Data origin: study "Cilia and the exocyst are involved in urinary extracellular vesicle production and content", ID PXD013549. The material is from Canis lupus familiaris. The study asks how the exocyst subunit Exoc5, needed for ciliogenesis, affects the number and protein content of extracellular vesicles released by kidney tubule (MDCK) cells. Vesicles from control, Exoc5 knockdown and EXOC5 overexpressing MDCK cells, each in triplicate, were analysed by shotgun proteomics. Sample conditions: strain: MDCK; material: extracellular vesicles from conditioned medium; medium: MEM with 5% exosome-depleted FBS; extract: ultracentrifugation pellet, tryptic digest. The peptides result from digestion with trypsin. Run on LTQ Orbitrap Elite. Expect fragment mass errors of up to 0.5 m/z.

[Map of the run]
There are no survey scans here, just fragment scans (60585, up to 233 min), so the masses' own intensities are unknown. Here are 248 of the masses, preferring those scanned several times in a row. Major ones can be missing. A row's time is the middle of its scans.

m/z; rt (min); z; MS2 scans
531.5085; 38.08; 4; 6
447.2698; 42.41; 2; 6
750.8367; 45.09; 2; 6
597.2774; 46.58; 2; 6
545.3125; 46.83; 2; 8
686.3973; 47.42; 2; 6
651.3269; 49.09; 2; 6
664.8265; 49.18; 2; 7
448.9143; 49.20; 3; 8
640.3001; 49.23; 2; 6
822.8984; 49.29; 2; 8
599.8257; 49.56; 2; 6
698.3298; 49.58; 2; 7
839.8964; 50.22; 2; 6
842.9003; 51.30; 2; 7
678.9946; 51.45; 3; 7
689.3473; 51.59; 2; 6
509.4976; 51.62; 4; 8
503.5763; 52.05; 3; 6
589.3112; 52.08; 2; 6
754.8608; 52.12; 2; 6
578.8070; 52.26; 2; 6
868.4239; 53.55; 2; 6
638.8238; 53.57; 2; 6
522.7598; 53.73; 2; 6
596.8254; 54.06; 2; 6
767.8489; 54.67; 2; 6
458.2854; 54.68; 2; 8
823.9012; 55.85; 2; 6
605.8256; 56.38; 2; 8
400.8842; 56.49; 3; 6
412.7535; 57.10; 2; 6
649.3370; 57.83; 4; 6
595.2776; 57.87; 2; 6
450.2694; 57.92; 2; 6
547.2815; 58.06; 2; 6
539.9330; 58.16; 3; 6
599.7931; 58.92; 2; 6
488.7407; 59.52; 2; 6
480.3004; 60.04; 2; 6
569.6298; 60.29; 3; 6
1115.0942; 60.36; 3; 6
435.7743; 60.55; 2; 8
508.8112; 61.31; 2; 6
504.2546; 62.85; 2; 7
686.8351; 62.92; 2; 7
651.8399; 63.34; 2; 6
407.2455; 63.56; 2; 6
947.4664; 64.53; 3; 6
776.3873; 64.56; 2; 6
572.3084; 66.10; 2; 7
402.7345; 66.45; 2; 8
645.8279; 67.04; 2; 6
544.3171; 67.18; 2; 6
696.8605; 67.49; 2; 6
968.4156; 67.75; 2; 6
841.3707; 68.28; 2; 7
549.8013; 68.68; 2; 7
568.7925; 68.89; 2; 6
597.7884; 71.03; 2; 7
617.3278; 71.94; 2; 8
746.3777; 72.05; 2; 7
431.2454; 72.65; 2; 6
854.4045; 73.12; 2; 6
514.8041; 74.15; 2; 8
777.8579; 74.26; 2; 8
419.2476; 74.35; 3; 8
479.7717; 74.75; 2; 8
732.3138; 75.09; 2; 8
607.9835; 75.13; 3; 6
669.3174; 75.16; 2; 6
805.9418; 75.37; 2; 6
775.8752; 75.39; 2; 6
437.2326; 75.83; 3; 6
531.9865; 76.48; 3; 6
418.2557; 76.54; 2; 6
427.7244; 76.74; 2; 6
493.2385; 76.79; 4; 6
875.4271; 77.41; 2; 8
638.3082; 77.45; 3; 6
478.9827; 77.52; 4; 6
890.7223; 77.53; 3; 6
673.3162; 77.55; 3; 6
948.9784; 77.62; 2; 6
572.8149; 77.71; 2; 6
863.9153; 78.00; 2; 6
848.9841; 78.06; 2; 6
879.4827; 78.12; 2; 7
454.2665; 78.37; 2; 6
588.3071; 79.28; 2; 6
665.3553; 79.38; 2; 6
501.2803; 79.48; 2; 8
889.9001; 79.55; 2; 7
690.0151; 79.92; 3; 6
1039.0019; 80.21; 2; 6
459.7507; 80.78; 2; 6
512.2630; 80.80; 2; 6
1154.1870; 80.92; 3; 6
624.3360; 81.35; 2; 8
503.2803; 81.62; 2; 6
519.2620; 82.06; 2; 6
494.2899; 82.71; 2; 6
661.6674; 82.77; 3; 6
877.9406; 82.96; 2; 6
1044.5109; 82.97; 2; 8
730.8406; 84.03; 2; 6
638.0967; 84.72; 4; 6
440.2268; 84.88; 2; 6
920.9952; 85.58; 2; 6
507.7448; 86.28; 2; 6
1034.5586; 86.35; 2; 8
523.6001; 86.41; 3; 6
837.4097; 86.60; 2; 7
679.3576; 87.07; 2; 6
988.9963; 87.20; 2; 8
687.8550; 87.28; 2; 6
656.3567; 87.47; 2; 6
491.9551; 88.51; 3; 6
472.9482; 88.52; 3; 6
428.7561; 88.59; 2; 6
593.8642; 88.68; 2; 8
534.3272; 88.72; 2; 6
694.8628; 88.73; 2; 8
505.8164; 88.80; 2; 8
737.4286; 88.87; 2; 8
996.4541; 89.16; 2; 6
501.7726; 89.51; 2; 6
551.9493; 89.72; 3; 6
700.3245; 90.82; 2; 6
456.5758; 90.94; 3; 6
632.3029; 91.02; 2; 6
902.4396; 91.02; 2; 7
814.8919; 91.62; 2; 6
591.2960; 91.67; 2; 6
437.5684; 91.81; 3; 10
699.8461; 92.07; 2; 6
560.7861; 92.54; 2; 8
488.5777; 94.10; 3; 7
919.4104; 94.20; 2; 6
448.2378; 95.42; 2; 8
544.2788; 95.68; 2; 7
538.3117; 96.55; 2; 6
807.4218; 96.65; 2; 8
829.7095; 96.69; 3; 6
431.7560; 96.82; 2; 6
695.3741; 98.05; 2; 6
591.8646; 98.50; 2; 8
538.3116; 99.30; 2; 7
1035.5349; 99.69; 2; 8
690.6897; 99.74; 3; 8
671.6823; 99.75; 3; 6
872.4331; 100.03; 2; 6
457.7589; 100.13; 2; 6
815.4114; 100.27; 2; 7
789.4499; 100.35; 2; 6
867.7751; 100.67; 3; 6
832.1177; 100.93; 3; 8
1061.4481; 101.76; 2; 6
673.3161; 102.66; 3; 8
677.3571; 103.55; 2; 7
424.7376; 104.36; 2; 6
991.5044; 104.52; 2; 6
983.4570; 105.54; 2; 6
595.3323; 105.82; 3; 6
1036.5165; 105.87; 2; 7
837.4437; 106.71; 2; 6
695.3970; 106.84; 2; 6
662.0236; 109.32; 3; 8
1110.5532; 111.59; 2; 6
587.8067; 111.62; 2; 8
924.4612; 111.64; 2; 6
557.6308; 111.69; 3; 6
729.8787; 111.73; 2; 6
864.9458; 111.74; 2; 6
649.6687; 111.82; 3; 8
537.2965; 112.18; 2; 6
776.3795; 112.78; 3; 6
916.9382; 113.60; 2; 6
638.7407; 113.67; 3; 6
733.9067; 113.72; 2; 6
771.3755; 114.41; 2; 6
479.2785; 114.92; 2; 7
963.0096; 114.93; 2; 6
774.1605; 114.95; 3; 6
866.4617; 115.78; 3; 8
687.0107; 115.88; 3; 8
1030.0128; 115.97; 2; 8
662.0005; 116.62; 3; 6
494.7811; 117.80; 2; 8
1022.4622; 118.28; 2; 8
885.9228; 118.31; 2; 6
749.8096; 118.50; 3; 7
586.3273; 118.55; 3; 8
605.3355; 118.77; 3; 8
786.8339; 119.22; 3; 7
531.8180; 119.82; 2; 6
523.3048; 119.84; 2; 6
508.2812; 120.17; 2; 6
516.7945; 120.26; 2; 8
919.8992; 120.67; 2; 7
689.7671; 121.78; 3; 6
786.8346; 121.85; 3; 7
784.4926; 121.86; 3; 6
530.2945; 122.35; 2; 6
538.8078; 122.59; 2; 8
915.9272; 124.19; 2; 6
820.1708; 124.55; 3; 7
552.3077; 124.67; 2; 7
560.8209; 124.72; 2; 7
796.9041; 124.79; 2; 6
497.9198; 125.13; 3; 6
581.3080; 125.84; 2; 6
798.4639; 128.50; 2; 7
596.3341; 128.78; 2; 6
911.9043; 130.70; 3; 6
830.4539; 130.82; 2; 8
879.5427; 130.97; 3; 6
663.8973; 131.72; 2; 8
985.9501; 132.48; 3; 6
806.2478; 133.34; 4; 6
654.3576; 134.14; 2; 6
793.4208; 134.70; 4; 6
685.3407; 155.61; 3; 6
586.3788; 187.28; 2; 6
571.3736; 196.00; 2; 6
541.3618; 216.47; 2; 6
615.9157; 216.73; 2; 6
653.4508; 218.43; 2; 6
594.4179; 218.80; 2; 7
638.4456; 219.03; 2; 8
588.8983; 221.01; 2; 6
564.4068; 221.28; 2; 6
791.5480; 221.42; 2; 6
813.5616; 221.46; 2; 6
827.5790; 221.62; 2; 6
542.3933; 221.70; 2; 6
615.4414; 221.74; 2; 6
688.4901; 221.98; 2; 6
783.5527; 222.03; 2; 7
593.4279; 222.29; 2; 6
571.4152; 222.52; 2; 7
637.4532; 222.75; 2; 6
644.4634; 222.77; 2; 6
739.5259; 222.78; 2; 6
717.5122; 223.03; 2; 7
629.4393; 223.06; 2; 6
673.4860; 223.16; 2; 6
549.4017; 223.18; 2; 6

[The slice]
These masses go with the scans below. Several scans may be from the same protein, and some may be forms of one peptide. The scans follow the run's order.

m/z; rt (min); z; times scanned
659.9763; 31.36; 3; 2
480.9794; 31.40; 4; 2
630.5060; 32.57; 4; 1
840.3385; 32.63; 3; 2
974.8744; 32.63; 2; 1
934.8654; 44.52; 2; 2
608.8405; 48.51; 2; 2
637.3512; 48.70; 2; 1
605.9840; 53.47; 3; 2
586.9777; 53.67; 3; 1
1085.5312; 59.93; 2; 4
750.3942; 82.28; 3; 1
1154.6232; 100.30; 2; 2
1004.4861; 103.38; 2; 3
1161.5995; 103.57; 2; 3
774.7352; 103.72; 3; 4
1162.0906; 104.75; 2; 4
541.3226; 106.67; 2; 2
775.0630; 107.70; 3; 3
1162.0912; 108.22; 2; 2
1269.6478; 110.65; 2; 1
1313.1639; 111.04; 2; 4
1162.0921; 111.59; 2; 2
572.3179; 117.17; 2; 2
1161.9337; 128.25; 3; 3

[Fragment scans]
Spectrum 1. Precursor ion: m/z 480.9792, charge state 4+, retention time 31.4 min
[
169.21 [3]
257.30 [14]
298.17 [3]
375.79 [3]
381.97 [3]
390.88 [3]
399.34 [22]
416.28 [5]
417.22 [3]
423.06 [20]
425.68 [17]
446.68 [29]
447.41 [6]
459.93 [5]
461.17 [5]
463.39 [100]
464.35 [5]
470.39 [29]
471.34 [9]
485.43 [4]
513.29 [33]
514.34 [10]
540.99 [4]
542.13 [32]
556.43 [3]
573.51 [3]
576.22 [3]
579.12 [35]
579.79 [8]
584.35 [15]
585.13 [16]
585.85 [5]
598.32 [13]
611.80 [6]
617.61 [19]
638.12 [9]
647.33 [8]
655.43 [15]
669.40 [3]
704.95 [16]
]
Best hit: APEPDHPGEQHAAAPGSPR
Assignment confidence: almost certain
Runners-up: none in contention
Protein: Uncharacterized protein (A0A8C0MF00)
Peak labels: 169.21 b2 | 257.30 y5^2+ | 298.17 b3 | 399.34 b11^3+ or y4-NH3 | 416.28 y4 | 425.68 y13^3+ | 446.68 b13^3+ | 470.39 b14^3+ | 513.29 y5 | 514.34 y5 M+1 | 542.13 y16^3+ | 584.35 y6 | 585.13 y17^3+ | 598.32 b11^2+ | 617.61 y18^3+ | 638.12 y13^2+ | 647.33 b6 | 655.43 y7 | 669.40 b13^2+ | 704.95 b14^2+

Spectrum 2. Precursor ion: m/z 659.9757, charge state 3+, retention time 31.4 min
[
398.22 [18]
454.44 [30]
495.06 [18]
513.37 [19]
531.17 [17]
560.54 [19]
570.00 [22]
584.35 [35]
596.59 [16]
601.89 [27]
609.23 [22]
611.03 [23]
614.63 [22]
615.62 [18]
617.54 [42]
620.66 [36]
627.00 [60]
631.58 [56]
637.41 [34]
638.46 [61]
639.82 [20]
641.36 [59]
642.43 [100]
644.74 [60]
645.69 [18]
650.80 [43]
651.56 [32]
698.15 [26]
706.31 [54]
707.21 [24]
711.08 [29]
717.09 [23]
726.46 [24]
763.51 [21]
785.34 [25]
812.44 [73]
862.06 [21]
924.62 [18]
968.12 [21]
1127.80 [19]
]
Best hit: [Carbamidomethyl]-APEPDHPGEQHAAAPGSPR
Assignment confidence: less likely
Runners-up: none in contention
Protein: Uncharacterized protein (A0A8C0MF00), if the peptide is right
Peak labels: 398.22 y4-H2O | 513.37 y5 | 584.35 y6 | 617.54 y18^3+ | 627.00 b11^2+ | 698.15 b13^2+ | 706.31 y14^2+ | 726.46 y8 | 812.44 y16^2+

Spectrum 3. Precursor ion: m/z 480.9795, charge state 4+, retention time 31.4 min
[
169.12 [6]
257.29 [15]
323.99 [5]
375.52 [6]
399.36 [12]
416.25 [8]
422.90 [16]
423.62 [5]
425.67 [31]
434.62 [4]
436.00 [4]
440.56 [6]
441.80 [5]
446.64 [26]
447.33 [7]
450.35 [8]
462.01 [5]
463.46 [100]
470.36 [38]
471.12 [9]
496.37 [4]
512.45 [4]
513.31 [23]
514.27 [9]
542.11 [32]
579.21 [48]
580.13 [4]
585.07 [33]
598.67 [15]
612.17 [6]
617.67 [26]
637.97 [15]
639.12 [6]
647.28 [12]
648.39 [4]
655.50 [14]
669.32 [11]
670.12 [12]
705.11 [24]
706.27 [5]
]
Same precursor as scan 1 and at about the same time. Recurring here: that scan's y5, y5^2+, y7, y13^2+, y13^3+, y16^3+, y17^3+ and y18^3+.
Best hit: APEPDHPGEQHAAAPGSPR
Assignment confidence: almost certain
Runners-up: none in contention
Protein: Uncharacterized protein (A0A8C0MF00)
Peak labels: 169.12 b2 | 257.29 y5^2+ | 399.36 b11^3+ or y4-NH3 | 416.25 y4 | 425.67 y13^3+ | 446.64 b13^3+ | 470.36 b14^3+ | 513.31 y5 | 514.27 y5 M+1 | 542.11 y16^3+ | 585.07 y17^3+ | 598.67 b11^2+ | 617.67 y18^3+ | 637.97 y13^2+ | 647.28 b6 | 648.39 b6 M+1 | 655.50 y7 | 669.32 b13^2+ | 705.11 b14^2+

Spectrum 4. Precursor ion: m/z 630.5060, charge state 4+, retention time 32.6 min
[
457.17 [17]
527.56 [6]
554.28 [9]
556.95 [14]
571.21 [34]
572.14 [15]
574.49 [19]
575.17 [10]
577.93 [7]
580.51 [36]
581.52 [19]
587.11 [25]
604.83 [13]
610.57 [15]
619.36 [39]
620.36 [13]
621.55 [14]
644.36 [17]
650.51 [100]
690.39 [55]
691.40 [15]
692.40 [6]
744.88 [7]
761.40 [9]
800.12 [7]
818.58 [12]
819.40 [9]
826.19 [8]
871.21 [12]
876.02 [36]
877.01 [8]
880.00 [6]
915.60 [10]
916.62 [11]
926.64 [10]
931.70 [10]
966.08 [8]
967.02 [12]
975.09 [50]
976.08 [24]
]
Best hit: C[Carbamidomethyl]KGPQPTDC[Carbamidomethyl]C[Carbamidomethyl]HEQC[Carbamidomethyl]AAGC[Carbamidomethyl]TGPK
Assignment confidence: highly likely
Runners-up: none in contention
Protein: Receptor tyrosine-protein kinase erbB-2 (ERBB2, O18735)
Peak labels: 554.28 b5-NH3 | 571.21 b5 | 572.14 b5 M+1 | 587.11 b14^3+ | 619.36 y6 | 620.36 y6 M+1 | 650.51 y17^3+ or b6-H2O | 690.39 y7 | 691.40 y7 M+1 | 761.40 y8 | 800.12 b13^2+ | 818.58 y14^2+ | 876.02 y15^2+ | 880.00 b14^2+ | 915.60 b15^2+ | 926.64 y16^2+ | 975.09 y17^2+

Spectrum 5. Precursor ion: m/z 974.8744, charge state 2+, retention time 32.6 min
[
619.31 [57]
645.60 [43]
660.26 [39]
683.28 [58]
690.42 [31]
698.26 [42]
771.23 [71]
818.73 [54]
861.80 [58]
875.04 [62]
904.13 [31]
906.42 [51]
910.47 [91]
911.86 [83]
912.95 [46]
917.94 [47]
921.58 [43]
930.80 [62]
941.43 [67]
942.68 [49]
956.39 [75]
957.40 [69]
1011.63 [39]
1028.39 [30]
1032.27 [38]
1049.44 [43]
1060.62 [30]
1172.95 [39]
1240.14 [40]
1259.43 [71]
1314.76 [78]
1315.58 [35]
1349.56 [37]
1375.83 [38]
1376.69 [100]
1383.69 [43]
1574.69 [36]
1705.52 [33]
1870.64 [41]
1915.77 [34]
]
Best hit: PTDC[Carbamidomethyl]C[Carbamidomethyl]HEQC[Carbamidomethyl]AAGC[Carbamidomethyl]TGPK
Assignment confidence: almost certain
Runners-up: none in contention
Protein: Receptor tyrosine-protein kinase erbB-2 (ERBB2, O18735)
Peak labels: 619.31 y6 | 690.42 y7 | 771.23 b6 | 921.58 y9 | 1028.39 b8 | 1049.44 y10 | 1259.43 b10 | 1315.58 y12 | 1705.52 b15

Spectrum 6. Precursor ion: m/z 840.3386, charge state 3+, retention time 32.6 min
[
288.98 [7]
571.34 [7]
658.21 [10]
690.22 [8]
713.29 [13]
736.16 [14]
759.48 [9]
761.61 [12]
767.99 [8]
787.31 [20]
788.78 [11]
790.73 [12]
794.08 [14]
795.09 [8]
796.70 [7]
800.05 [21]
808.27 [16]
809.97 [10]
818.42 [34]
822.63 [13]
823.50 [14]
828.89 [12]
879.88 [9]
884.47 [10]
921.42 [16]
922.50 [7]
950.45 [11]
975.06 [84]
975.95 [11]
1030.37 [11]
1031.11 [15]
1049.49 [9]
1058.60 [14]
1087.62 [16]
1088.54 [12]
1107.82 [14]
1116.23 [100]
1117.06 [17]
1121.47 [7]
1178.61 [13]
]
Same neutral mass as scan 4, in a different charge state and at about the same time. The peaks in common include scan 4's b5, b13^2+, b14^2+, y7, y8, y14^2+ and y17^2+.
Best hit: C[Carbamidomethyl]KGPQPTDC[Carbamidomethyl]C[Carbamidomethyl]HEQC[Carbamidomethyl]AAGC[Carbamidomethyl]TGPK
Assignment confidence: almost certain
Runners-up: none in contention
Protein: Receptor tyrosine-protein kinase erbB-2 (ERBB2, O18735)
Peak labels: 288.98 b2 | 571.34 b5 | 658.21 y12^2+ | 690.22 y7 | 736.16 b12^2+ | 759.48 b20^3+ | 761.61 y8 | 787.31 y21^3+ | 800.05 b13^2+ | 818.42 y14^2+ | 879.88 b14^2+ | 884.47 b8 | 921.42 y9 | 922.50 y9 M+1 | 975.06 y17^2+ | 1049.49 y10 | 1087.62 y19^2+ | 1116.23 y20^2+ | 1178.61 y11

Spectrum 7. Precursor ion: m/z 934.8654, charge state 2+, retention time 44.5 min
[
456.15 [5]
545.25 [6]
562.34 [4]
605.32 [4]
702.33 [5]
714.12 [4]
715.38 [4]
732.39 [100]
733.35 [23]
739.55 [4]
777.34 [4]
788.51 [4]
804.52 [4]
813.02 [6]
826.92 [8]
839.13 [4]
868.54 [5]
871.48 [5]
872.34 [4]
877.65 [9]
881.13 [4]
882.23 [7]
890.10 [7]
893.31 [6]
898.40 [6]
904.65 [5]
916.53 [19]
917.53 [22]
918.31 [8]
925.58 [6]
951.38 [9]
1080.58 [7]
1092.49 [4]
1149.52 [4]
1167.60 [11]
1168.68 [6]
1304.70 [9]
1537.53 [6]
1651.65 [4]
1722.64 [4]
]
Best hit: DEC[Carbamidomethyl]C[Carbamidomethyl]HSESSTAC[Carbamidomethyl]LNAK
Assignment confidence: almost certain
Runners-up: none in contention
Protein: Vitamin D-binding protein (GC, Q3MHN5, Bos taurus), a common contaminant
Peak labels: 605.32 y5 | 702.33 b5 | 732.39 y13^2+ | 777.34 y7 | 813.02 y14^2+ | 868.54 y15-H2O^2+ | 877.65 y15^2+ | 918.31 b7 | 951.38 y9 | 1080.58 y10 | 1092.49 b9 | 1149.52 y11-H2O | 1167.60 y11 | 1168.68 y11 M+1 | 1304.70 y12 | 1537.53 b13 | 1651.65 b14 | 1722.64 b15

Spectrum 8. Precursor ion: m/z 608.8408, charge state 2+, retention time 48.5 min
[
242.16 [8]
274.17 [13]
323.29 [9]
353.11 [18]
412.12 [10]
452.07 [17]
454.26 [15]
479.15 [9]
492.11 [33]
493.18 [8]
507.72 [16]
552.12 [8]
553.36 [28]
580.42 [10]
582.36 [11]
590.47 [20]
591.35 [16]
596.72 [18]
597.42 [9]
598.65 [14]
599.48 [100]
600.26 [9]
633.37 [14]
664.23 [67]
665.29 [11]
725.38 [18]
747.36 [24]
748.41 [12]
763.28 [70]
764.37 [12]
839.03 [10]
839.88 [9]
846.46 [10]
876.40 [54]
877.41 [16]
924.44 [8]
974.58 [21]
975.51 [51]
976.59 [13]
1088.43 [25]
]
Best hit: KLVIVGDGAC[Carbamidomethyl]GK
Assignment confidence: almost certain
Runners-up: none in contention
Protein: Transforming protein RhoA (RHOA, P24406)
Peak labels: 242.16 b2 | 454.26 b4 | 492.11 y5 | 493.18 y5 M+1 | 553.36 b5 | 582.36 a6 | 599.48 parent-H2O^2+ | 664.23 y7 | 665.29 y7 M+1 | 725.38 b7 | 763.28 y8 | 876.40 y9 | 877.41 y9 M+1 | 975.51 y10 | 976.59 y10 M+1 | 1088.43 y11

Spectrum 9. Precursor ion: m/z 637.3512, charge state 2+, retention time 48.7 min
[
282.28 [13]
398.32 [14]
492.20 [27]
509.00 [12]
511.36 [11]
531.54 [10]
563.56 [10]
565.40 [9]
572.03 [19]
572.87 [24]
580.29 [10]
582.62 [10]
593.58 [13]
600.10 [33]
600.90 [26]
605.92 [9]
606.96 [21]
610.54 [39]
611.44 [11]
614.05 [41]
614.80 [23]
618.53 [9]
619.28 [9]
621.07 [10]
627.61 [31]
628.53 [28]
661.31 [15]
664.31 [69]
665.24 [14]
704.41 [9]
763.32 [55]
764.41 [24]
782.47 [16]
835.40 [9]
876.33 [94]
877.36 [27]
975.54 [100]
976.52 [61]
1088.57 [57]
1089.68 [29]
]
Against scan 8, the neutral mass is about 57.02 Da heavier. The peaks in common include that scan's y5, y7, y8, y9, y10 and y11. Shifted by that mass: scan 8's b4 to 511.36, b5 to 610.54, b7 to 782.47.
Best hit: [Carbamidomethyl]-KLVIVGDGAC[Carbamidomethyl]GK
Assignment confidence: more likely than not
Runners-up: K[Carbamidomethyl]LVIVGDGAC[Carbamidomethyl]GK (less likely)
Positional isomers that this scan does not fully resolve.
Protein: Transforming protein RhoA (RHOA, P24406), if the peptide is right
Peak labels, assuming the first: 282.28 b2-NH3 | 398.32 b3 | 492.20 y5 | 511.36 b4 | 610.54 b5 | 611.44 b5 M+1 | 664.31 y7 | 665.24 y7 M+1 | 763.32 y8 | 764.41 y8 M+1 | 782.47 b7 | 876.33 y9 | 877.36 y9 M+1 | 975.54 y10 | 976.52 y10 M+1 | 1088.57 y11 | 1089.68 y11 M+1

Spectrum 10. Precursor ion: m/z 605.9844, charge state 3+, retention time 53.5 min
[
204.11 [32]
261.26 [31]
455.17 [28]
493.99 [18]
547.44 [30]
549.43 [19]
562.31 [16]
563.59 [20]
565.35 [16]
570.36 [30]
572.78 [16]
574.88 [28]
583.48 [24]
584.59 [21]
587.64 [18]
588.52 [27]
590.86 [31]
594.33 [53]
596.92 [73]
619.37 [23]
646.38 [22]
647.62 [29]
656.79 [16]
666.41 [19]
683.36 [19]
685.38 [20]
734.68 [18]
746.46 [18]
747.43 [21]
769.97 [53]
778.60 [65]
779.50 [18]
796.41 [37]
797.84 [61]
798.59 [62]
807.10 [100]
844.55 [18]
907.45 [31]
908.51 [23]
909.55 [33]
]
Best hit: QGIREVILC[Carbamidomethyl]K[Carbamidomethyl]DQDGK
Assignment confidence: less likely
Runners-up: QGIREVILC[Carbamidomethyl]KD[Carbamidomethyl]QDGK (less likely); QGIREVILC[Carbamidomethyl]KDQD[Carbamidomethyl]GK (less likely)
Positional isomers that this scan does not fully resolve.
Protein: Syndecan binding protein (LOC119877302, A0A8C0NXG4), if the peptide is right
Peak labels, assuming the first: 204.11 y2 | 455.17 b4 or b8^2+ | 562.31 y5 | 563.59 y14^3+ | 666.41 b6-NH3 | 683.36 b6 | 685.38 b11^2+ | 747.43 y6 | 796.41 b7 | 807.10 b13^2+ | 844.55 y14^2+ | 907.45 y7 | 908.51 y7 M+1 | 909.55 b8

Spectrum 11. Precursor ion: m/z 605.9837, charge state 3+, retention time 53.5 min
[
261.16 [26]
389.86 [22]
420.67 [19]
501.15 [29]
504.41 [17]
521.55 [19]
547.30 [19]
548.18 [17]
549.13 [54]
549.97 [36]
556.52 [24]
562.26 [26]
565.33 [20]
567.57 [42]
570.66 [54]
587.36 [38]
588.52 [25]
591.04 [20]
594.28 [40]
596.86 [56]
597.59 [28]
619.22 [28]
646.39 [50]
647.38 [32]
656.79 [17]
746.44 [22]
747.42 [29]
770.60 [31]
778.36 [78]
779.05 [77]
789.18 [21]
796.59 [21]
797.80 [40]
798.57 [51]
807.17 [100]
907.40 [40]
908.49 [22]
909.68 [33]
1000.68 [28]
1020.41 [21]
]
Best hit: QGIREVILC[Carbamidomethyl]KDQDGK[Carbamidomethyl]
Assignment confidence: about even
Runners-up: QGIREVILC[Carbamidomethyl]KDQD[Carbamidomethyl]GK (less likely)
Positional isomers that this scan does not fully resolve.
Protein: Syndecan binding protein (LOC119877302, A0A8C0NXG4), if the peptide is right
Peak labels, assuming the first: 261.16 y2 | 389.86 b7-H2O^2+ | 504.41 y4 | 567.57 y9^2+ | 619.22 y5 | 656.79 b11^2+ | 747.42 y6 | 778.36 b13^2+ | 796.59 b7 | 807.17 b14^2+ | 907.40 y7 | 908.49 y7 M+1 | 909.68 b8 | 1020.41 y8

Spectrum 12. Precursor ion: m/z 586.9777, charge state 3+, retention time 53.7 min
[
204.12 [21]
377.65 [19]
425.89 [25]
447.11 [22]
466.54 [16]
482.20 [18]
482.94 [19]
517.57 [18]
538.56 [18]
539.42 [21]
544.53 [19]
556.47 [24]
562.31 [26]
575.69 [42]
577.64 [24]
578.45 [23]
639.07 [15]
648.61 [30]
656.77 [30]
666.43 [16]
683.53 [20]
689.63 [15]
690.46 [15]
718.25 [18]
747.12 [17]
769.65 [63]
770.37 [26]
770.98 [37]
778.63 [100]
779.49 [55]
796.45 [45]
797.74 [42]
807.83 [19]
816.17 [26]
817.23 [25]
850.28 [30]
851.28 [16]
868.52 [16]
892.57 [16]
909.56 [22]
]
Best hit: QGIREVILC[Carbamidomethyl]KDQDGK
Assignment confidence: almost certain
Runners-up: none in contention
Protein: Syndecan binding protein (LOC119877302, A0A8C0NXG4)
Peak labels: 204.12 y2 | 425.89 y7^2+ | 447.11 y4 | 482.20 y8^2+ | 544.53 y14^3+ | 562.31 y5 | 656.77 b11^2+ | 666.43 b6-NH3 | 683.53 b6 | 769.65 b13-H2O^2+ | 778.63 b13^2+ | 796.45 b7 | 816.17 y14^2+ | 850.28 y7 | 851.28 y7 M+1 | 909.56 b8

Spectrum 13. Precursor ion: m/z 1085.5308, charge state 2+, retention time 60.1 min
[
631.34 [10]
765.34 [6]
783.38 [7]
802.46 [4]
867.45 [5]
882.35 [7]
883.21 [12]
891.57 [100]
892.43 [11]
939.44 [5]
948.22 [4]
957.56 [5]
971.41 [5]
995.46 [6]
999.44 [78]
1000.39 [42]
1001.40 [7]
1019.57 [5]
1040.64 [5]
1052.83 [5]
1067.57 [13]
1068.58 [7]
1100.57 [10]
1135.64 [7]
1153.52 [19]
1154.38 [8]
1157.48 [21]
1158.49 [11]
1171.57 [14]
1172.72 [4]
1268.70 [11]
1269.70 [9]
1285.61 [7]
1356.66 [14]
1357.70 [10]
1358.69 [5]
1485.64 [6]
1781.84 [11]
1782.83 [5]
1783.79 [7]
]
Best hit: TSSIPAQEAQGTPPEEEVATK
Assignment confidence: highly likely
Runners-up: none in contention
Protein: Uncharacterized protein (A0A8C0MF00)
Peak labels: 867.45 b9-H2O | 891.57 y17^2+ | 948.22 y18^2+ | 995.46 b10-H2O | 999.44 y9 | 1000.39 y9 M+1 | 1100.57 y10 | 1153.52 b12-H2O | 1154.38 b12-H2O M+1 | 1157.48 y11 | 1158.49 y11 M+1 | 1171.57 b12 | 1172.72 b12 M+1 | 1268.70 b13 | 1269.70 b13 M+1 | 1285.61 y12 | 1356.66 y13 | 1357.70 y13 M+1 | 1485.64 y14 | 1781.84 y17 | 1782.83 y17 M+1

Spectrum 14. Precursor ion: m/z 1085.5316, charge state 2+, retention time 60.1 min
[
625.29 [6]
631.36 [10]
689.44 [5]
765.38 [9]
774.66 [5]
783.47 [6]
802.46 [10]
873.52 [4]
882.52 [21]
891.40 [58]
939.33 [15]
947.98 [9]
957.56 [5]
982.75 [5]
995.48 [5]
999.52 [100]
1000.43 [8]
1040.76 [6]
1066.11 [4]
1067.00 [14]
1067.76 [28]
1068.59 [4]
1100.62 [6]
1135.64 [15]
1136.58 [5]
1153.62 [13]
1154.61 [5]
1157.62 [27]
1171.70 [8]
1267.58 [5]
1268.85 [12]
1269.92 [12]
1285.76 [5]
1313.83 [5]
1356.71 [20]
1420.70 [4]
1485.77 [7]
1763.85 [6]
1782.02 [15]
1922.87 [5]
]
Same precursor as scan 13 and at about the same time. Shared peaks include that scan's y10, y11, y12, y13, y14, y17, y17^2+ and y18^2+.
Best hit: TSSIPAQEAQGTPPEEEVATK
Assignment confidence: almost certain
Runners-up: none in contention
Protein: Uncharacterized protein (A0A8C0MF00)
Peak labels: 882.52 y17-H2O^2+ | 891.40 y17^2+ | 947.98 y18^2+ | 995.48 b10-H2O | 999.52 y9 | 1000.43 y9 M+1 | 1100.62 y10 | 1153.62 b12-H2O | 1157.62 y11 | 1171.70 b12 | 1267.58 y12-H2O | 1285.76 y12 | 1356.71 y13 | 1485.77 y14 | 1763.85 y17-H2O | 1782.02 y17 | 1922.87 b19

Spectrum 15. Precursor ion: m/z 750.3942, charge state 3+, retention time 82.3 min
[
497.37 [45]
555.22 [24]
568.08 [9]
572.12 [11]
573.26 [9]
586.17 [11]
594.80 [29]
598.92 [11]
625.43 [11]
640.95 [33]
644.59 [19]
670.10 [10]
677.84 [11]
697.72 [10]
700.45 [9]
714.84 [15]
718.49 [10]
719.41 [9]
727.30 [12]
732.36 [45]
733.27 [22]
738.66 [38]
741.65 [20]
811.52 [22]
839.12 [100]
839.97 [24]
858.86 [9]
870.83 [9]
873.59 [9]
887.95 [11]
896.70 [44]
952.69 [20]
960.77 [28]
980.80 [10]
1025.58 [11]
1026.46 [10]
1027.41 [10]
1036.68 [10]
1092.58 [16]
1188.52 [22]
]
Best hit: EAEKDPQLAAGLSQWKPQPR
Assignment confidence: highly likely
Runners-up: none in contention
Protein: Uncharacterized protein (A0A8C0MF00)
Peak labels: 497.37 y4 | 555.22 b5-H2O | 598.92 y10^2+ | 625.43 y5 | 640.95 y17^3+ | 670.10 y12^2+ | 811.52 y6 | 839.12 y15^2+ | 896.70 y16^2+ | 960.77 y17^2+ | 1092.58 b11-H2O

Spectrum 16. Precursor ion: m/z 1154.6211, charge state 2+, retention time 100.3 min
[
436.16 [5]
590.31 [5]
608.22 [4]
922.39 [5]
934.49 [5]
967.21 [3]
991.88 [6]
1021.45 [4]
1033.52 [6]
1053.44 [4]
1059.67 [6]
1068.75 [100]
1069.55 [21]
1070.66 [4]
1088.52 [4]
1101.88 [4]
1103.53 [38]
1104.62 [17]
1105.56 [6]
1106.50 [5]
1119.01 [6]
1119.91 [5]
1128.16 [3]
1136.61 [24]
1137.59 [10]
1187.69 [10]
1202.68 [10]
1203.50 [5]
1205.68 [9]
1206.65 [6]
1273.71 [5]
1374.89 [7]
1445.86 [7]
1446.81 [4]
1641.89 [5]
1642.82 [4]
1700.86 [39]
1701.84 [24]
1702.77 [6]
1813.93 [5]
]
Best hit: ATPGPALPSAATAVPTTSSQLIEK
Assignment confidence: highly likely
Runners-up: none in contention
Protein: Uncharacterized protein (A0A8C0MF00)
Peak labels: 590.31 b7-H2O | 608.22 b7 | 934.49 b11 | 991.88 y20^2+ | 1059.67 y22-H2O^2+ | 1068.75 y22^2+ | 1088.52 b13-H2O | 1103.53 y10 | 1104.62 y10 M+1 | 1119.01 y23^2+ | 1187.69 b14-H2O | 1202.68 y11 | 1203.50 y11 M+1 | 1205.68 b14 | 1206.65 b14 M+1 | 1273.71 y12 | 1374.89 y13 | 1445.86 y14 | 1446.81 y14 M+1 | 1700.86 y17 | 1701.84 y17 M+1 | 1813.93 y18

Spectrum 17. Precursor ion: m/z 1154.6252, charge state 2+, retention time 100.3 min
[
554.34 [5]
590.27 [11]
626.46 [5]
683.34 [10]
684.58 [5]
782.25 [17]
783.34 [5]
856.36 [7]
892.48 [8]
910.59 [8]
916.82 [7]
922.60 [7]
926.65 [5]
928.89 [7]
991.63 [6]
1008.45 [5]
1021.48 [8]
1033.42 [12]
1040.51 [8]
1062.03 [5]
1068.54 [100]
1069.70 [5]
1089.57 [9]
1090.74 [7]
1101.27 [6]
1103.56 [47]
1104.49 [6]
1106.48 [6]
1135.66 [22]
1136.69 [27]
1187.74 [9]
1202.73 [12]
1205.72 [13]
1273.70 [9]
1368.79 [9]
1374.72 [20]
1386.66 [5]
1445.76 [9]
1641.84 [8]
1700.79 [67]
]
Same precursor as scan 16 and at about the same time. The peaks in common include scan 16's y10, y11, y12, y13, y14, y17, y20^2+ and y22^2+.
Best hit: ATPGPALPSAATAVPTTSSQLIEK
Assignment confidence: highly likely
Runners-up: none in contention
Protein: Uncharacterized protein (A0A8C0MF00)
Peak labels: 590.27 b7-H2O | 991.63 y20^2+ | 1068.54 y22^2+ | 1089.57 b13-NH3 | 1090.74 b13-NH3 M+1 | 1103.56 y10 | 1104.49 y10 M+1 | 1106.48 b13 | 1187.74 b14-H2O | 1202.73 y11 | 1205.72 b14 | 1273.70 y12 | 1374.72 y13 | 1386.66 b16-NH3 | 1445.76 y14 | 1700.79 y17

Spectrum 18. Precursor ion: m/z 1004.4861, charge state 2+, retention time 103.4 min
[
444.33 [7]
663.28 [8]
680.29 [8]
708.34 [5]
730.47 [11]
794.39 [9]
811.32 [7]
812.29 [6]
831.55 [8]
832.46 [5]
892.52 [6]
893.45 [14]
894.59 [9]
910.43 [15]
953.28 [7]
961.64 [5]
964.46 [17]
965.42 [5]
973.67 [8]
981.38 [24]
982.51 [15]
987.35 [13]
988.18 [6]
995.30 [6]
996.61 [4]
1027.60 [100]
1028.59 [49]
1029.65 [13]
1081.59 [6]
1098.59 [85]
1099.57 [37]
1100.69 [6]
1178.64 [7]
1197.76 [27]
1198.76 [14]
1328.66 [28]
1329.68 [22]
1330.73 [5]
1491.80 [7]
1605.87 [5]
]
Best hit: PSSMNYMVAPVTGNDVGIR
Assignment confidence: almost certain
Runners-up: none in contention
Protein: Syndecan binding protein (LOC119877302, A0A8C0NXG4)
Peak labels: 444.33 y4 | 663.28 b6-NH3 | 680.29 b6 | 730.47 y7 | 794.39 b7-NH3 or y15-H2O^2+ | 811.32 b7 | 831.55 y8 | 832.46 y8 M+1 | 892.52 b8-H2O | 893.45 b8-NH3 | 894.59 b8-NH3 M+1 | 910.43 b8 | 964.46 b9-NH3 | 965.42 b9-NH3 M+1 | 981.38 b9 | 982.51 b9 M+1 | 1027.60 y10 | 1028.59 y10 M+1 | 1081.59 y11-NH3 | 1098.59 y11 | 1099.57 y11 M+1 | 1197.76 y12 | 1198.76 y12 M+1 | 1328.66 y13 | 1329.68 y13 M+1 | 1491.80 y14 | 1605.87 y15

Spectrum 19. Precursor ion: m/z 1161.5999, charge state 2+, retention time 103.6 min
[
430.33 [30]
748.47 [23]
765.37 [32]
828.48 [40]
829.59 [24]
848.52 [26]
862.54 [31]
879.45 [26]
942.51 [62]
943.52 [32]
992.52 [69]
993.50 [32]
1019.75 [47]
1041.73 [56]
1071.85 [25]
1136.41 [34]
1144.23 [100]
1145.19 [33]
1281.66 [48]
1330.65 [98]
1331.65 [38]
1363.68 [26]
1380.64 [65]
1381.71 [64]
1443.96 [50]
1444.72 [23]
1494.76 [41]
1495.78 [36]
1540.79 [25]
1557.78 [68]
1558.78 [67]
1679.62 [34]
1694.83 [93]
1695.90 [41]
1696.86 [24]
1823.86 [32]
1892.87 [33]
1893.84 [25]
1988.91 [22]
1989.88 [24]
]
Best hit: NGLLTEHNIC[Carbamidomethyl]EVNGQNVIGLK
Assignment confidence: almost certain
Runners-up: none in contention
Protein: Syndecan binding protein (LOC119877302, A0A8C0NXG4)
Peak labels: 430.33 y4 | 765.37 b7 | 828.48 y8 | 829.59 y8 M+1 | 879.45 b8 | 942.51 y9 | 943.52 y9 M+1 | 992.52 b9 | 993.50 b9 M+1 | 1019.75 y18^2+ | 1041.73 y10 | 1281.66 b11 | 1330.65 y12 | 1331.65 y12 M+1 | 1363.68 b12-NH3 | 1380.64 b12 | 1381.71 b12 M+1 | 1494.76 b13 | 1495.78 b13 M+1 | 1540.79 y14-NH3 | 1557.78 y14 | 1558.78 y14 M+1 | 1679.62 b15 | 1694.83 y15 | 1695.90 y15 M+1 | 1823.86 y16 | 1892.87 b17 | 1893.84 b17 M+1 | 1988.91 b18-NH3 | 1989.88 b18-NH3 M+1

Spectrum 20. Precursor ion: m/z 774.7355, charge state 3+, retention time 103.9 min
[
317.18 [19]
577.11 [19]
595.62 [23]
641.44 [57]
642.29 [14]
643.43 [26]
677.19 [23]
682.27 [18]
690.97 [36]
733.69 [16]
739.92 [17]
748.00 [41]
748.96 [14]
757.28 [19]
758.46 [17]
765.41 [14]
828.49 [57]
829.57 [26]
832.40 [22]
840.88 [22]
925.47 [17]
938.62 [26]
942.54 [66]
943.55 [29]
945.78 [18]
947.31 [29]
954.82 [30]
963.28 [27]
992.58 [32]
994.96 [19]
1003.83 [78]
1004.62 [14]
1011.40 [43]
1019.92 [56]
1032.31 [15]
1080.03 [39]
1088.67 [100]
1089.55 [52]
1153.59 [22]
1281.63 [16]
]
The same neutral mass as scan 19, at another charge and at about the same time. Recurring here: scan 19's b7, b9, b11, y8, y9 and y18^2+.
Best hit: NGLLTEHNIC[Carbamidomethyl]EVNGQNVIGLK
Assignment confidence: almost certain
Runners-up: none in contention
Protein: Syndecan binding protein (LOC119877302, A0A8C0NXG4)
Peak labels: 317.18 y3 | 577.11 b10^2+ or y11-H2O^2+ | 641.44 b11^2+ | 643.43 y6 | 690.97 b12^2+ | 748.00 b13^2+ | 765.41 b7 | 828.49 y8 | 829.57 y8 M+1 | 840.88 b15^2+ | 925.47 y9-NH3 | 942.54 y9 | 943.55 y9 M+1 | 947.31 b17^2+ | 963.28 y17^2+ | 992.58 b9 | 994.96 b18-NH3^2+ or b18-H2O^2+ | 1003.83 b18^2+ | 1019.92 y18^2+ | 1032.31 b19^2+ | 1088.67 b20^2+ | 1153.59 y11-NH3 | 1281.63 b11

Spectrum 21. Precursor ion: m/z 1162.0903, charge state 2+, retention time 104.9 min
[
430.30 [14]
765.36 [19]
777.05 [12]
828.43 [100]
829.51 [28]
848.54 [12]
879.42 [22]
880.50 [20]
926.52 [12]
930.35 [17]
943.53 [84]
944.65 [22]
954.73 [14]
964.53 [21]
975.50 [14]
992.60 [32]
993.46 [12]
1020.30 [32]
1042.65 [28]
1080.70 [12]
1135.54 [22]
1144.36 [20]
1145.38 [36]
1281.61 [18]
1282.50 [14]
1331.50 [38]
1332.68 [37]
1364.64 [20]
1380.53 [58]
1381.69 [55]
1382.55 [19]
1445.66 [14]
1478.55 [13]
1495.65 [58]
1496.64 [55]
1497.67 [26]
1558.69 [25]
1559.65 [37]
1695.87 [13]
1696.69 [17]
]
Relative to scan 19, this peptide measures about 0.98 Da heavier. The peaks in common include that scan's b7, b8, b9, b11, b12, y4 and y8.
Best hit: NGLLTEHNIC[Carbamidomethyl]EVN[Deamidated]GQNVIGLK
Assignment confidence: almost certain
Runners-up: none in contention
Protein: Syndecan binding protein (LOC119877302, A0A8C0NXG4)
Peak labels: 430.30 y4 | 765.36 b7 | 777.05 b14^2+ | 828.43 y8 | 829.51 y8 M+1 | 848.54 y15^2+ | 879.42 b8 | 926.52 y9-NH3 | 943.53 y9 | 944.65 y9 M+1 | 964.53 a9 | 975.50 b9-NH3 | 992.60 b9 | 993.46 b9 M+1 | 1020.30 y18^2+ | 1042.65 y10 | 1135.54 b10-NH3 | 1281.61 b11 | 1282.50 b11 M+1 | 1331.50 y12 | 1332.68 y12 M+1 | 1380.53 b12 | 1381.69 b12 M+1 | 1478.55 b13-NH3 | 1495.65 b13 | 1496.64 b13 M+1 | 1558.69 y14 | 1695.87 y15 | 1696.69 y15 M+1

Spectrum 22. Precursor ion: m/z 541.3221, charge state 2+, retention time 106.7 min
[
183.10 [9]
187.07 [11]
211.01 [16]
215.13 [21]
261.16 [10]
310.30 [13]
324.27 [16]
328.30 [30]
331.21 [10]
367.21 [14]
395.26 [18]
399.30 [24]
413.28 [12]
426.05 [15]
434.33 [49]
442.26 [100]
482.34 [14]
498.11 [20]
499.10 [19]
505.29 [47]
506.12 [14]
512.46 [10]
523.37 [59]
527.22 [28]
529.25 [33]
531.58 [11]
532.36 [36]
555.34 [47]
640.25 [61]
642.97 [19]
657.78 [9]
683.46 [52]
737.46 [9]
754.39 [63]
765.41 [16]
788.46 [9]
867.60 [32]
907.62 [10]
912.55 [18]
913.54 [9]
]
Best hit: DVLAQLPGLR
Assignment confidence: almost certain
Runners-up: none in contention
Protein: Trophoblast glycoprotein (TPBG, A0A8I3N4I3)
Peak labels: 187.07 a2 | 215.13 b2 | 310.30 b3-H2O | 328.30 b3 or y3-NH3 | 399.30 b4 | 434.33 y8^2+ | 442.26 y4 | 527.22 b5 | 532.36 parent-H2O^2+ | 555.34 y5 | 640.25 b6 | 683.46 y6 | 737.46 b7 | 754.39 y7 | 867.60 y8 | 907.62 b9

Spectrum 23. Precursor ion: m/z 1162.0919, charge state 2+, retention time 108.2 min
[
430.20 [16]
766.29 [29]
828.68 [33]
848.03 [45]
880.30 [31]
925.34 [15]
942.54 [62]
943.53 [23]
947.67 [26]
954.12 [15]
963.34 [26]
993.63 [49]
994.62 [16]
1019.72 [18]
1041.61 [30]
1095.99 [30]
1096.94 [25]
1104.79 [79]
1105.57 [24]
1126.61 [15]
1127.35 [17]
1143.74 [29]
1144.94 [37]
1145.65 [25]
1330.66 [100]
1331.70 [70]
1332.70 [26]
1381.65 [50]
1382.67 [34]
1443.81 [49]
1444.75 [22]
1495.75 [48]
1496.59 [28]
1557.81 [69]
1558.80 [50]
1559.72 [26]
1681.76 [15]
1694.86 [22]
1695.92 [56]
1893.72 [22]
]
The same precursor as scan 21, but 3 min later. A modification may sit on another residue here, which would move the fragments between the two sites. The peaks in common include that scan's b13, y4 and y8.
Best hit: N[Deamidated]GLLTEHNIC[Carbamidomethyl]EVNGQNVIGLK
Assignment confidence: highly likely
Runners-up: none in contention
Protein: Syndecan binding protein (LOC119877302, A0A8C0NXG4)
Peak labels: 430.20 y4 | 766.29 b7 | 828.68 y8 | 848.03 y15^2+ | 880.30 b8 | 942.54 y9 | 943.53 y9 M+1 | 947.67 b17^2+ | 954.12 y17-H2O^2+ | 963.34 y17^2+ | 993.63 b9 | 994.62 b9 M+1 | 1019.72 y18^2+ | 1041.61 y10 | 1104.79 y20^2+ | 1330.66 y12 | 1331.70 y12 M+1 | 1381.65 b12 | 1382.67 b12 M+1 | 1443.81 y13 | 1444.75 y13 M+1 | 1495.75 b13 | 1496.59 b13 M+1 | 1557.81 y14 | 1558.80 y14 M+1 | 1694.86 y15

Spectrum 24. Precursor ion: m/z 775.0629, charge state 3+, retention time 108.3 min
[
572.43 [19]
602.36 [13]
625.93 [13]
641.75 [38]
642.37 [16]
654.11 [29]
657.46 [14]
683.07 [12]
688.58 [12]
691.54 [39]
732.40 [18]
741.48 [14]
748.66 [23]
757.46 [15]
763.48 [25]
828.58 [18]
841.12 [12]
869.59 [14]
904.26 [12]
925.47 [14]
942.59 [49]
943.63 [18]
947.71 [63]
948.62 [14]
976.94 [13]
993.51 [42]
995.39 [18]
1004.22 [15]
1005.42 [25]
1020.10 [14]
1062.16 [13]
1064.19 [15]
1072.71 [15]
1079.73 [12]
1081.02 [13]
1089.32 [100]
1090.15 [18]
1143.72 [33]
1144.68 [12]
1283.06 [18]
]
The same neutral mass as scan 23, in a different charge state and at about the same time. A modification may sit on another residue here, which would move the fragments between the two sites. The peaks in common include that scan's b9, b17^2+, y8, y9 and y18^2+.
Best hit: NGLLTEHN[Deamidated]IC[Carbamidomethyl]EVNGQNVIGLK
Assignment confidence: about even
Runners-up: N[Deamidated]GLLTEHNIC[Carbamidomethyl]EVNGQNVIGLK (less likely)
Positional isomers that this scan does not fully resolve.
Protein: Syndecan binding protein (LOC119877302, A0A8C0NXG4)
Peak labels, assuming the first: 641.75 b11^2+ | 691.54 b12^2+ | 748.66 b13^2+ | 828.58 y8 | 841.12 b15^2+ | 925.47 y9-NH3 | 942.59 y9 | 943.63 y9 M+1 | 947.71 b17^2+ | 993.51 b9 | 1004.22 b18^2+ | 1020.10 y18^2+ | 1089.32 b20^2+

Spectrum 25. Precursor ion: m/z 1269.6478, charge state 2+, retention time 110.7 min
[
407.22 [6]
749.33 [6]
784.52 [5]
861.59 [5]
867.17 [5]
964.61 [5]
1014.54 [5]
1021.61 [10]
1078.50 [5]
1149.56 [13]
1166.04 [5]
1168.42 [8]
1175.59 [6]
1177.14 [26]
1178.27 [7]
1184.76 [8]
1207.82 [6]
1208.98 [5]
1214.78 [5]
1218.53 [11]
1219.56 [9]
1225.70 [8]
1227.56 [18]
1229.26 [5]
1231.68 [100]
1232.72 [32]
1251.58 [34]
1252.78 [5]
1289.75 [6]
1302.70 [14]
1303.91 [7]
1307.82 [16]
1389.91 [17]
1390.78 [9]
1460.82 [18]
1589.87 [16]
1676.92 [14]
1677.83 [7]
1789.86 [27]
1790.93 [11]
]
Best hit: ANPANPAILSEASAPISQDGNLYPK
Assignment confidence: highly likely
Runners-up: none in contention
Protein: Syndecan binding protein (LOC119877302, A0A8C0NXG4)
Peak labels: 407.22 y3 | 749.33 b8 | 1021.61 y9 | 1078.50 b11 | 1149.56 b12 | 1168.42 y23-H2O^2+ | 1177.14 y23^2+ | 1214.78 y11-NH3 | 1231.68 y11 | 1232.72 y11 M+1 | 1289.75 b14-H2O | 1302.70 y12 | 1307.82 b14 | 1389.91 y13 | 1390.78 y13 M+1 | 1460.82 y14 | 1589.87 y15 | 1676.92 y16 | 1677.83 y16 M+1 | 1789.86 y17 | 1790.93 y17 M+1

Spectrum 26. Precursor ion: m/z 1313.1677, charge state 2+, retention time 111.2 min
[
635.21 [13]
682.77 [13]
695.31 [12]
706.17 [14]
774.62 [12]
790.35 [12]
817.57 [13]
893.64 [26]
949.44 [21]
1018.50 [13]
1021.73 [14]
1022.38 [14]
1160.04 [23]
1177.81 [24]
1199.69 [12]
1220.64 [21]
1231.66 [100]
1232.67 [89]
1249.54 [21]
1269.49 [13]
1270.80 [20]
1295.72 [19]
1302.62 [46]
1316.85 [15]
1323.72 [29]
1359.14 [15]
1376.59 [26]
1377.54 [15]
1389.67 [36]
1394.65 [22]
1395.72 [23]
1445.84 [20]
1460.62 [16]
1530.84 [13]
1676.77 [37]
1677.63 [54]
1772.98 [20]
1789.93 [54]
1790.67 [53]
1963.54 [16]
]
Relative to scan 25, this peptide measures about 87.04 Da heavier. Shared peaks include scan 25's y11, y12, y13, y14, y16 and y17. Shifted by that mass: that scan's b14 to 1394.65 (b15 here).
Best hit: SANPANPAILSEASAPISQDGNLYPK
Assignment confidence: highly likely
Runners-up: none in contention
Protein: Syndecan binding protein (LOC119877302, A0A8C0NXG4)
Peak labels: 635.21 b7-NH3 | 695.31 a8 or y13^2+ | 706.17 b8-NH3 | 949.44 b10 | 1018.50 b11-H2O | 1231.66 y11 | 1232.67 y11 M+1 | 1269.49 y25^2+ | 1302.62 y12 | 1323.72 b14 | 1376.59 b15-H2O | 1377.54 b15-H2O M+1 | 1389.67 y13 | 1394.65 b15 | 1395.72 b15 M+1 | 1460.62 y14 | 1676.77 y16 | 1789.93 y17

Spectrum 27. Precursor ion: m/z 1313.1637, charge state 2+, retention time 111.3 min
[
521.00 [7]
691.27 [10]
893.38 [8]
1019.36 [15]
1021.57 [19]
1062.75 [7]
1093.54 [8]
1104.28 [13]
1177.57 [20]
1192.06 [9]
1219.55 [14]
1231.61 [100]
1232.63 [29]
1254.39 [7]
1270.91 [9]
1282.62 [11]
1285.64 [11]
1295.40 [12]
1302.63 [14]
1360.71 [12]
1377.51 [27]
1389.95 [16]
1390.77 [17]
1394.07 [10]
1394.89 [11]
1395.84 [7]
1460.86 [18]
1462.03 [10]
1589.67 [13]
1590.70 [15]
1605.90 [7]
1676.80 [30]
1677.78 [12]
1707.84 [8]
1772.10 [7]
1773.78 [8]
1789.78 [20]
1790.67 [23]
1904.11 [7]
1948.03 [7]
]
Same precursor as scan 26 and at about the same time. The peaks in common include scan 26's b15, y11, y12, y13, y14, y16 and y17.
Best hit: SANPANPAILSEASAPISQDGNLYPK
Assignment confidence: highly likely
Runners-up: none in contention
Protein: Syndecan binding protein (LOC119877302, A0A8C0NXG4)
Peak labels: 691.27 y6 | 1019.36 b11-NH3 | 1021.57 y9 | 1093.54 y21^2+ | 1177.57 y23^2+ | 1219.55 b13-NH3 | 1231.61 y11 | 1232.63 y11 M+1 | 1285.64 y12-NH3 | 1302.63 y12 | 1377.51 b15-NH3 | 1389.95 y13 | 1390.77 y13 M+1 | 1394.89 b15 | 1395.84 b15 M+1 | 1460.86 y14 | 1462.03 y14 M+1 | 1589.67 y15 | 1590.70 y15 M+1 | 1676.80 y16 | 1677.78 y16 M+1 | 1772.10 y17-H2O | 1789.78 y17 | 1790.67 y17 M+1

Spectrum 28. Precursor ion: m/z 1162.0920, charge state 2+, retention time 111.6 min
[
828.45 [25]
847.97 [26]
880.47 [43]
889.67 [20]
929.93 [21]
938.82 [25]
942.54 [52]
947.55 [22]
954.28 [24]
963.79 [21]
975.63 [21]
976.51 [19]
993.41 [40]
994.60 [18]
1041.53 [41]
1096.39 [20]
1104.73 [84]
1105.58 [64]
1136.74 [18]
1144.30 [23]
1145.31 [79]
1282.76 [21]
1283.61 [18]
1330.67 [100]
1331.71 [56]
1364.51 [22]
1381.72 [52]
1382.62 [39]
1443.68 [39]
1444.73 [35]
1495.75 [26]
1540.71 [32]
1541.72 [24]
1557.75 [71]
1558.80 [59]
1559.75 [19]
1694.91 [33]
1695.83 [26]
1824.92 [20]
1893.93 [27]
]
Best hit: N[Deamidated]GLLTEHNIC[Carbamidomethyl]EVNGQNVIGLK
Assignment confidence: about even
Runners-up: NGLLTEHN[Deamidated]IC[Carbamidomethyl]EVNGQNVIGLK (about even)
Positional isomers that this scan does not fully resolve.
Protein: Syndecan binding protein (LOC119877302, A0A8C0NXG4)
Peak labels, assuming the first: 828.45 y8 | 847.97 y15^2+ | 880.47 b8 | 942.54 y9 | 947.55 b17^2+ | 975.63 b9-H2O | 993.41 b9 | 994.60 b9 M+1 | 1041.53 y10 | 1104.73 y20^2+ | 1282.76 b11 | 1283.61 b11 M+1 | 1330.67 y12 | 1331.71 y12 M+1 | 1364.51 b12-NH3 | 1381.72 b12 | 1382.62 b12 M+1 | 1443.68 y13 | 1444.73 y13 M+1 | 1495.75 b13 | 1557.75 y14 | 1558.80 y14 M+1 | 1694.91 y15 | 1695.83 y15 M+1 | 1893.93 b17

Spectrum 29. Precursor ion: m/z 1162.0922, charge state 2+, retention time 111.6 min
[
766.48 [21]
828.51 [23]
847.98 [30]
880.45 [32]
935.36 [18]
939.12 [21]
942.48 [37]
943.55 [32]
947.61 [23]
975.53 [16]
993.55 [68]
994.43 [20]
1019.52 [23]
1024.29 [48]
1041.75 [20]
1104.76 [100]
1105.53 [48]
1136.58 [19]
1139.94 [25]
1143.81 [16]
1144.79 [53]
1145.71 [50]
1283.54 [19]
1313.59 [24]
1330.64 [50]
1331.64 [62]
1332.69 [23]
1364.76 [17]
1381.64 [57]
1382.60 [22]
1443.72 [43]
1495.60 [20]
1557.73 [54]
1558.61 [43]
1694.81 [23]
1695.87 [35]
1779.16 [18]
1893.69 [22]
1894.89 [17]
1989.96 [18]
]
Same precursor as scan 23, but 3 min later. Recurring here: that scan's y10, y12, y13, y14, y15, y15^2+, y18^2+ and y20^2+.
Best hit: N[Deamidated]GLLTEHNIC[Carbamidomethyl]EVNGQNVIGLK
Assignment confidence: highly likely
Runners-up: none in contention
Protein: Syndecan binding protein (LOC119877302, A0A8C0NXG4)
Peak labels: 766.48 b7 | 828.51 y8 | 847.98 y15^2+ | 880.45 b8 | 942.48 y9 | 947.61 b17^2+ | 975.53 b9-H2O | 993.55 b9 | 994.43 b9 M+1 | 1019.52 y18^2+ | 1041.75 y10 | 1104.76 y20^2+ | 1313.59 y12-NH3 | 1330.64 y12 | 1381.64 b12 | 1382.60 b12 M+1 | 1443.72 y13 | 1495.60 b13 | 1557.73 y14 | 1558.61 y14 M+1 | 1694.81 y15 | 1989.96 b18-NH3

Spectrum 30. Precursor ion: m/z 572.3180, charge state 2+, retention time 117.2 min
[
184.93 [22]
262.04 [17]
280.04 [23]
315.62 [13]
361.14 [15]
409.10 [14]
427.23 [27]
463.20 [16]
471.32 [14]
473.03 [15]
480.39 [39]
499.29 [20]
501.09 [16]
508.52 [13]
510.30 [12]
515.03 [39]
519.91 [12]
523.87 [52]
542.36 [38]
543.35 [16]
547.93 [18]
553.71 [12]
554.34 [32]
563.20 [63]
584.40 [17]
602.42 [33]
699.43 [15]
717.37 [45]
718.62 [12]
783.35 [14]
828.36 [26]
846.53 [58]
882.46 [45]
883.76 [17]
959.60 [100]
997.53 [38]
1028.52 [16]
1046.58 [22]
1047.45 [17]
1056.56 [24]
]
Best hit: PSLEDLKVDK
Assignment confidence: almost certain
Runners-up: none in contention
Protein: Syndecan binding protein (LOC119877302, A0A8C0NXG4)
Peak labels: 184.93 b2 | 262.04 y2 | 280.04 b3-H2O | 361.14 y3 | 409.10 b4-H2O | 427.23 b4 | 471.32 y4-H2O or y8-H2O^2+ | 480.39 y8^2+ | 499.29 b9^2+ | 523.87 y9^2+ | 542.36 b5 | 543.35 b5 M+1 | 563.20 parent-H2O^2+ | 584.40 y5-H2O | 602.42 y5 | 699.43 y6-H2O | 717.37 y6 | 783.35 b7 | 828.36 y7-H2O | 846.53 y7 | 882.46 b8 | 959.60 y8 | 997.53 b9 | 1028.52 y9-H2O | 1046.58 y9 | 1047.45 y9 M+1

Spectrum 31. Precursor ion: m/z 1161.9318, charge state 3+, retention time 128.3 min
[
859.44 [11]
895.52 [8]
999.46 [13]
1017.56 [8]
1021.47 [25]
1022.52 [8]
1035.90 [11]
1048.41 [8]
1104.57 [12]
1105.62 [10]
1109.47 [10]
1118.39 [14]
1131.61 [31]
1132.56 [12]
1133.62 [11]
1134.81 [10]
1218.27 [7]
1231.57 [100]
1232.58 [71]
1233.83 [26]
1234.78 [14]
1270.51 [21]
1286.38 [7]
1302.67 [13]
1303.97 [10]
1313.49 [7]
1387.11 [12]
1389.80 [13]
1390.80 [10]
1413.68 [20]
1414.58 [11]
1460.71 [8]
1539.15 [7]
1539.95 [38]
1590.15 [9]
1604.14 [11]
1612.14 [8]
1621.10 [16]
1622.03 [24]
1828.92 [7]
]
Compared with scan 26, the neutral mass is about 858.45 Da heavier. The peaks in common include that scan's y11, y12, y13 and y14.
Best hit: VLQAQTAFSANPANPAILSEASAPISQDGNLYPK
Assignment confidence: highly likely
Runners-up: none in contention
Protein: Syndecan binding protein (LOC119877302, A0A8C0NXG4)
Peak labels: 859.44 b8 | 895.52 y17^2+ or b18-H2O^2+ | 999.46 b10-H2O | 1017.56 b10 | 1021.47 y9 | 1022.52 y9 M+1 | 1035.90 y20^2+ | 1048.41 b21^2+ | 1131.61 b11 | 1132.56 b11 M+1 | 1231.57 y11 | 1232.58 y11 M+1 | 1302.67 y12 | 1313.49 y26^2+ | 1387.11 y27^2+ | 1389.80 y13 | 1390.80 y13 M+1 | 1413.68 b14 | 1414.58 b14 M+1 | 1460.71 y14 | 1539.15 b31^2+ | 1621.10 b32^2+

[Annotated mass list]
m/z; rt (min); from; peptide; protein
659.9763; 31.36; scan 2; [Carbamidomethyl]-APEPDHPGEQHAAAPGSPR (only a guess); Uncharacterized protein (A0A8C0MF00), if the peptide is right
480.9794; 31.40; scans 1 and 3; APEPDHPGEQHAAAPGSPR; Uncharacterized protein (A0A8C0MF00)
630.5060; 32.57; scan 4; C[Carbamidomethyl]KGPQPTDC[Carbamidomethyl]C[Carbamidomethyl]HEQC[Carbamidomethyl]AAGC[Carbamidomethyl]TGPK; ERBB2
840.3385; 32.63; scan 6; C[Carbamidomethyl]KGPQPTDC[Carbamidomethyl]C[Carbamidomethyl]HEQC[Carbamidomethyl]AAGC[Carbamidomethyl]TGPK; ERBB2
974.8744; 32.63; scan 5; PTDC[Carbamidomethyl]C[Carbamidomethyl]HEQC[Carbamidomethyl]AAGC[Carbamidomethyl]TGPK; ERBB2
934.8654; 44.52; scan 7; DEC[Carbamidomethyl]C[Carbamidomethyl]HSESSTAC[Carbamidomethyl]LNAK; GC of Bos taurus, a contaminant
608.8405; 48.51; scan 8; KLVIVGDGAC[Carbamidomethyl]GK; RHOA
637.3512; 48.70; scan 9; [Carbamidomethyl]-KLVIVGDGAC[Carbamidomethyl]GK (uncertain); RHOA, if the peptide is right
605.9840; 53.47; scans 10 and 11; QGIREVILC[Carbamidomethyl]KDQDGK[Carbamidomethyl] (only a guess); Syndecan binding protein (A0A8C0NXG4), if the peptide is right
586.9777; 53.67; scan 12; QGIREVILC[Carbamidomethyl]KDQDGK; Syndecan binding protein (A0A8C0NXG4)
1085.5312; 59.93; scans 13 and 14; TSSIPAQEAQGTPPEEEVATK; Uncharacterized protein (A0A8C0MF00)
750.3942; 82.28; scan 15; EAEKDPQLAAGLSQWKPQPR; Uncharacterized protein (A0A8C0MF00)
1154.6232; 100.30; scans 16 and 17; ATPGPALPSAATAVPTTSSQLIEK; Uncharacterized protein (A0A8C0MF00)
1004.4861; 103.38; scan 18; PSSMNYMVAPVTGNDVGIR; Syndecan binding protein (A0A8C0NXG4)
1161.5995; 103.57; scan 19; NGLLTEHNIC[Carbamidomethyl]EVNGQNVIGLK; Syndecan binding protein (A0A8C0NXG4)
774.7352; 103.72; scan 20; NGLLTEHNIC[Carbamidomethyl]EVNGQNVIGLK; Syndecan binding protein (A0A8C0NXG4)
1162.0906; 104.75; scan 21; NGLLTEHNIC[Carbamidomethyl]EVN[Deamidated]GQNVIGLK; Syndecan binding protein (A0A8C0NXG4)
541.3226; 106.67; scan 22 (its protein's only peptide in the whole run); DVLAQLPGLR; TPBG (rests on one peptide)
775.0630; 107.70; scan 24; NGLLTEHN[Deamidated]IC[Carbamidomethyl]EVNGQNVIGLK (site uncertain); Syndecan binding protein (A0A8C0NXG4)
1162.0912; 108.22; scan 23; N[Deamidated]GLLTEHNIC[Carbamidomethyl]EVNGQNVIGLK; Syndecan binding protein (A0A8C0NXG4)
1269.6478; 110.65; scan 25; ANPANPAILSEASAPISQDGNLYPK; Syndecan binding protein (A0A8C0NXG4)
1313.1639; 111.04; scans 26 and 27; SANPANPAILSEASAPISQDGNLYPK; Syndecan binding protein (A0A8C0NXG4)
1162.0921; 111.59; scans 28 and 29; N[Deamidated]GLLTEHNIC[Carbamidomethyl]EVNGQNVIGLK; Syndecan binding protein (A0A8C0NXG4)
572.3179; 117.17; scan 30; PSLEDLKVDK; Syndecan binding protein (A0A8C0NXG4)
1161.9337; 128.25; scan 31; VLQAQTAFSANPANPAILSEASAPISQDGNLYPK; Syndecan binding protein (A0A8C0NXG4)

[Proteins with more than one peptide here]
- Scans 1, 3, 13, 14, 15, 16 and 17: 4 peptides of Uncharacterized protein (A0A8C0MF00). These scans cover residues 311-331, 356-374, 662-685 and 866-885 of its 1147 residues. Scan 2 may belong here too.
- Scans 4, 5 and 6: 2 peptides of Receptor tyrosine-protein kinase erbB-2 (ERBB2, O18735). These scans cover residues 227-248 of its 1259 residues.
- Scans 12, 18, 19, 20, 21, 23, 24, 25, 26, 27, 28, 29, 30 and 31: 7 peptides of Syndecan binding protein (LOC119877302, A0A8C0NXG4). These scans cover residues 5-48, 86-104, 110-124 and 230-250 of its 298 residues. Scans 10 and 11 may belong here too.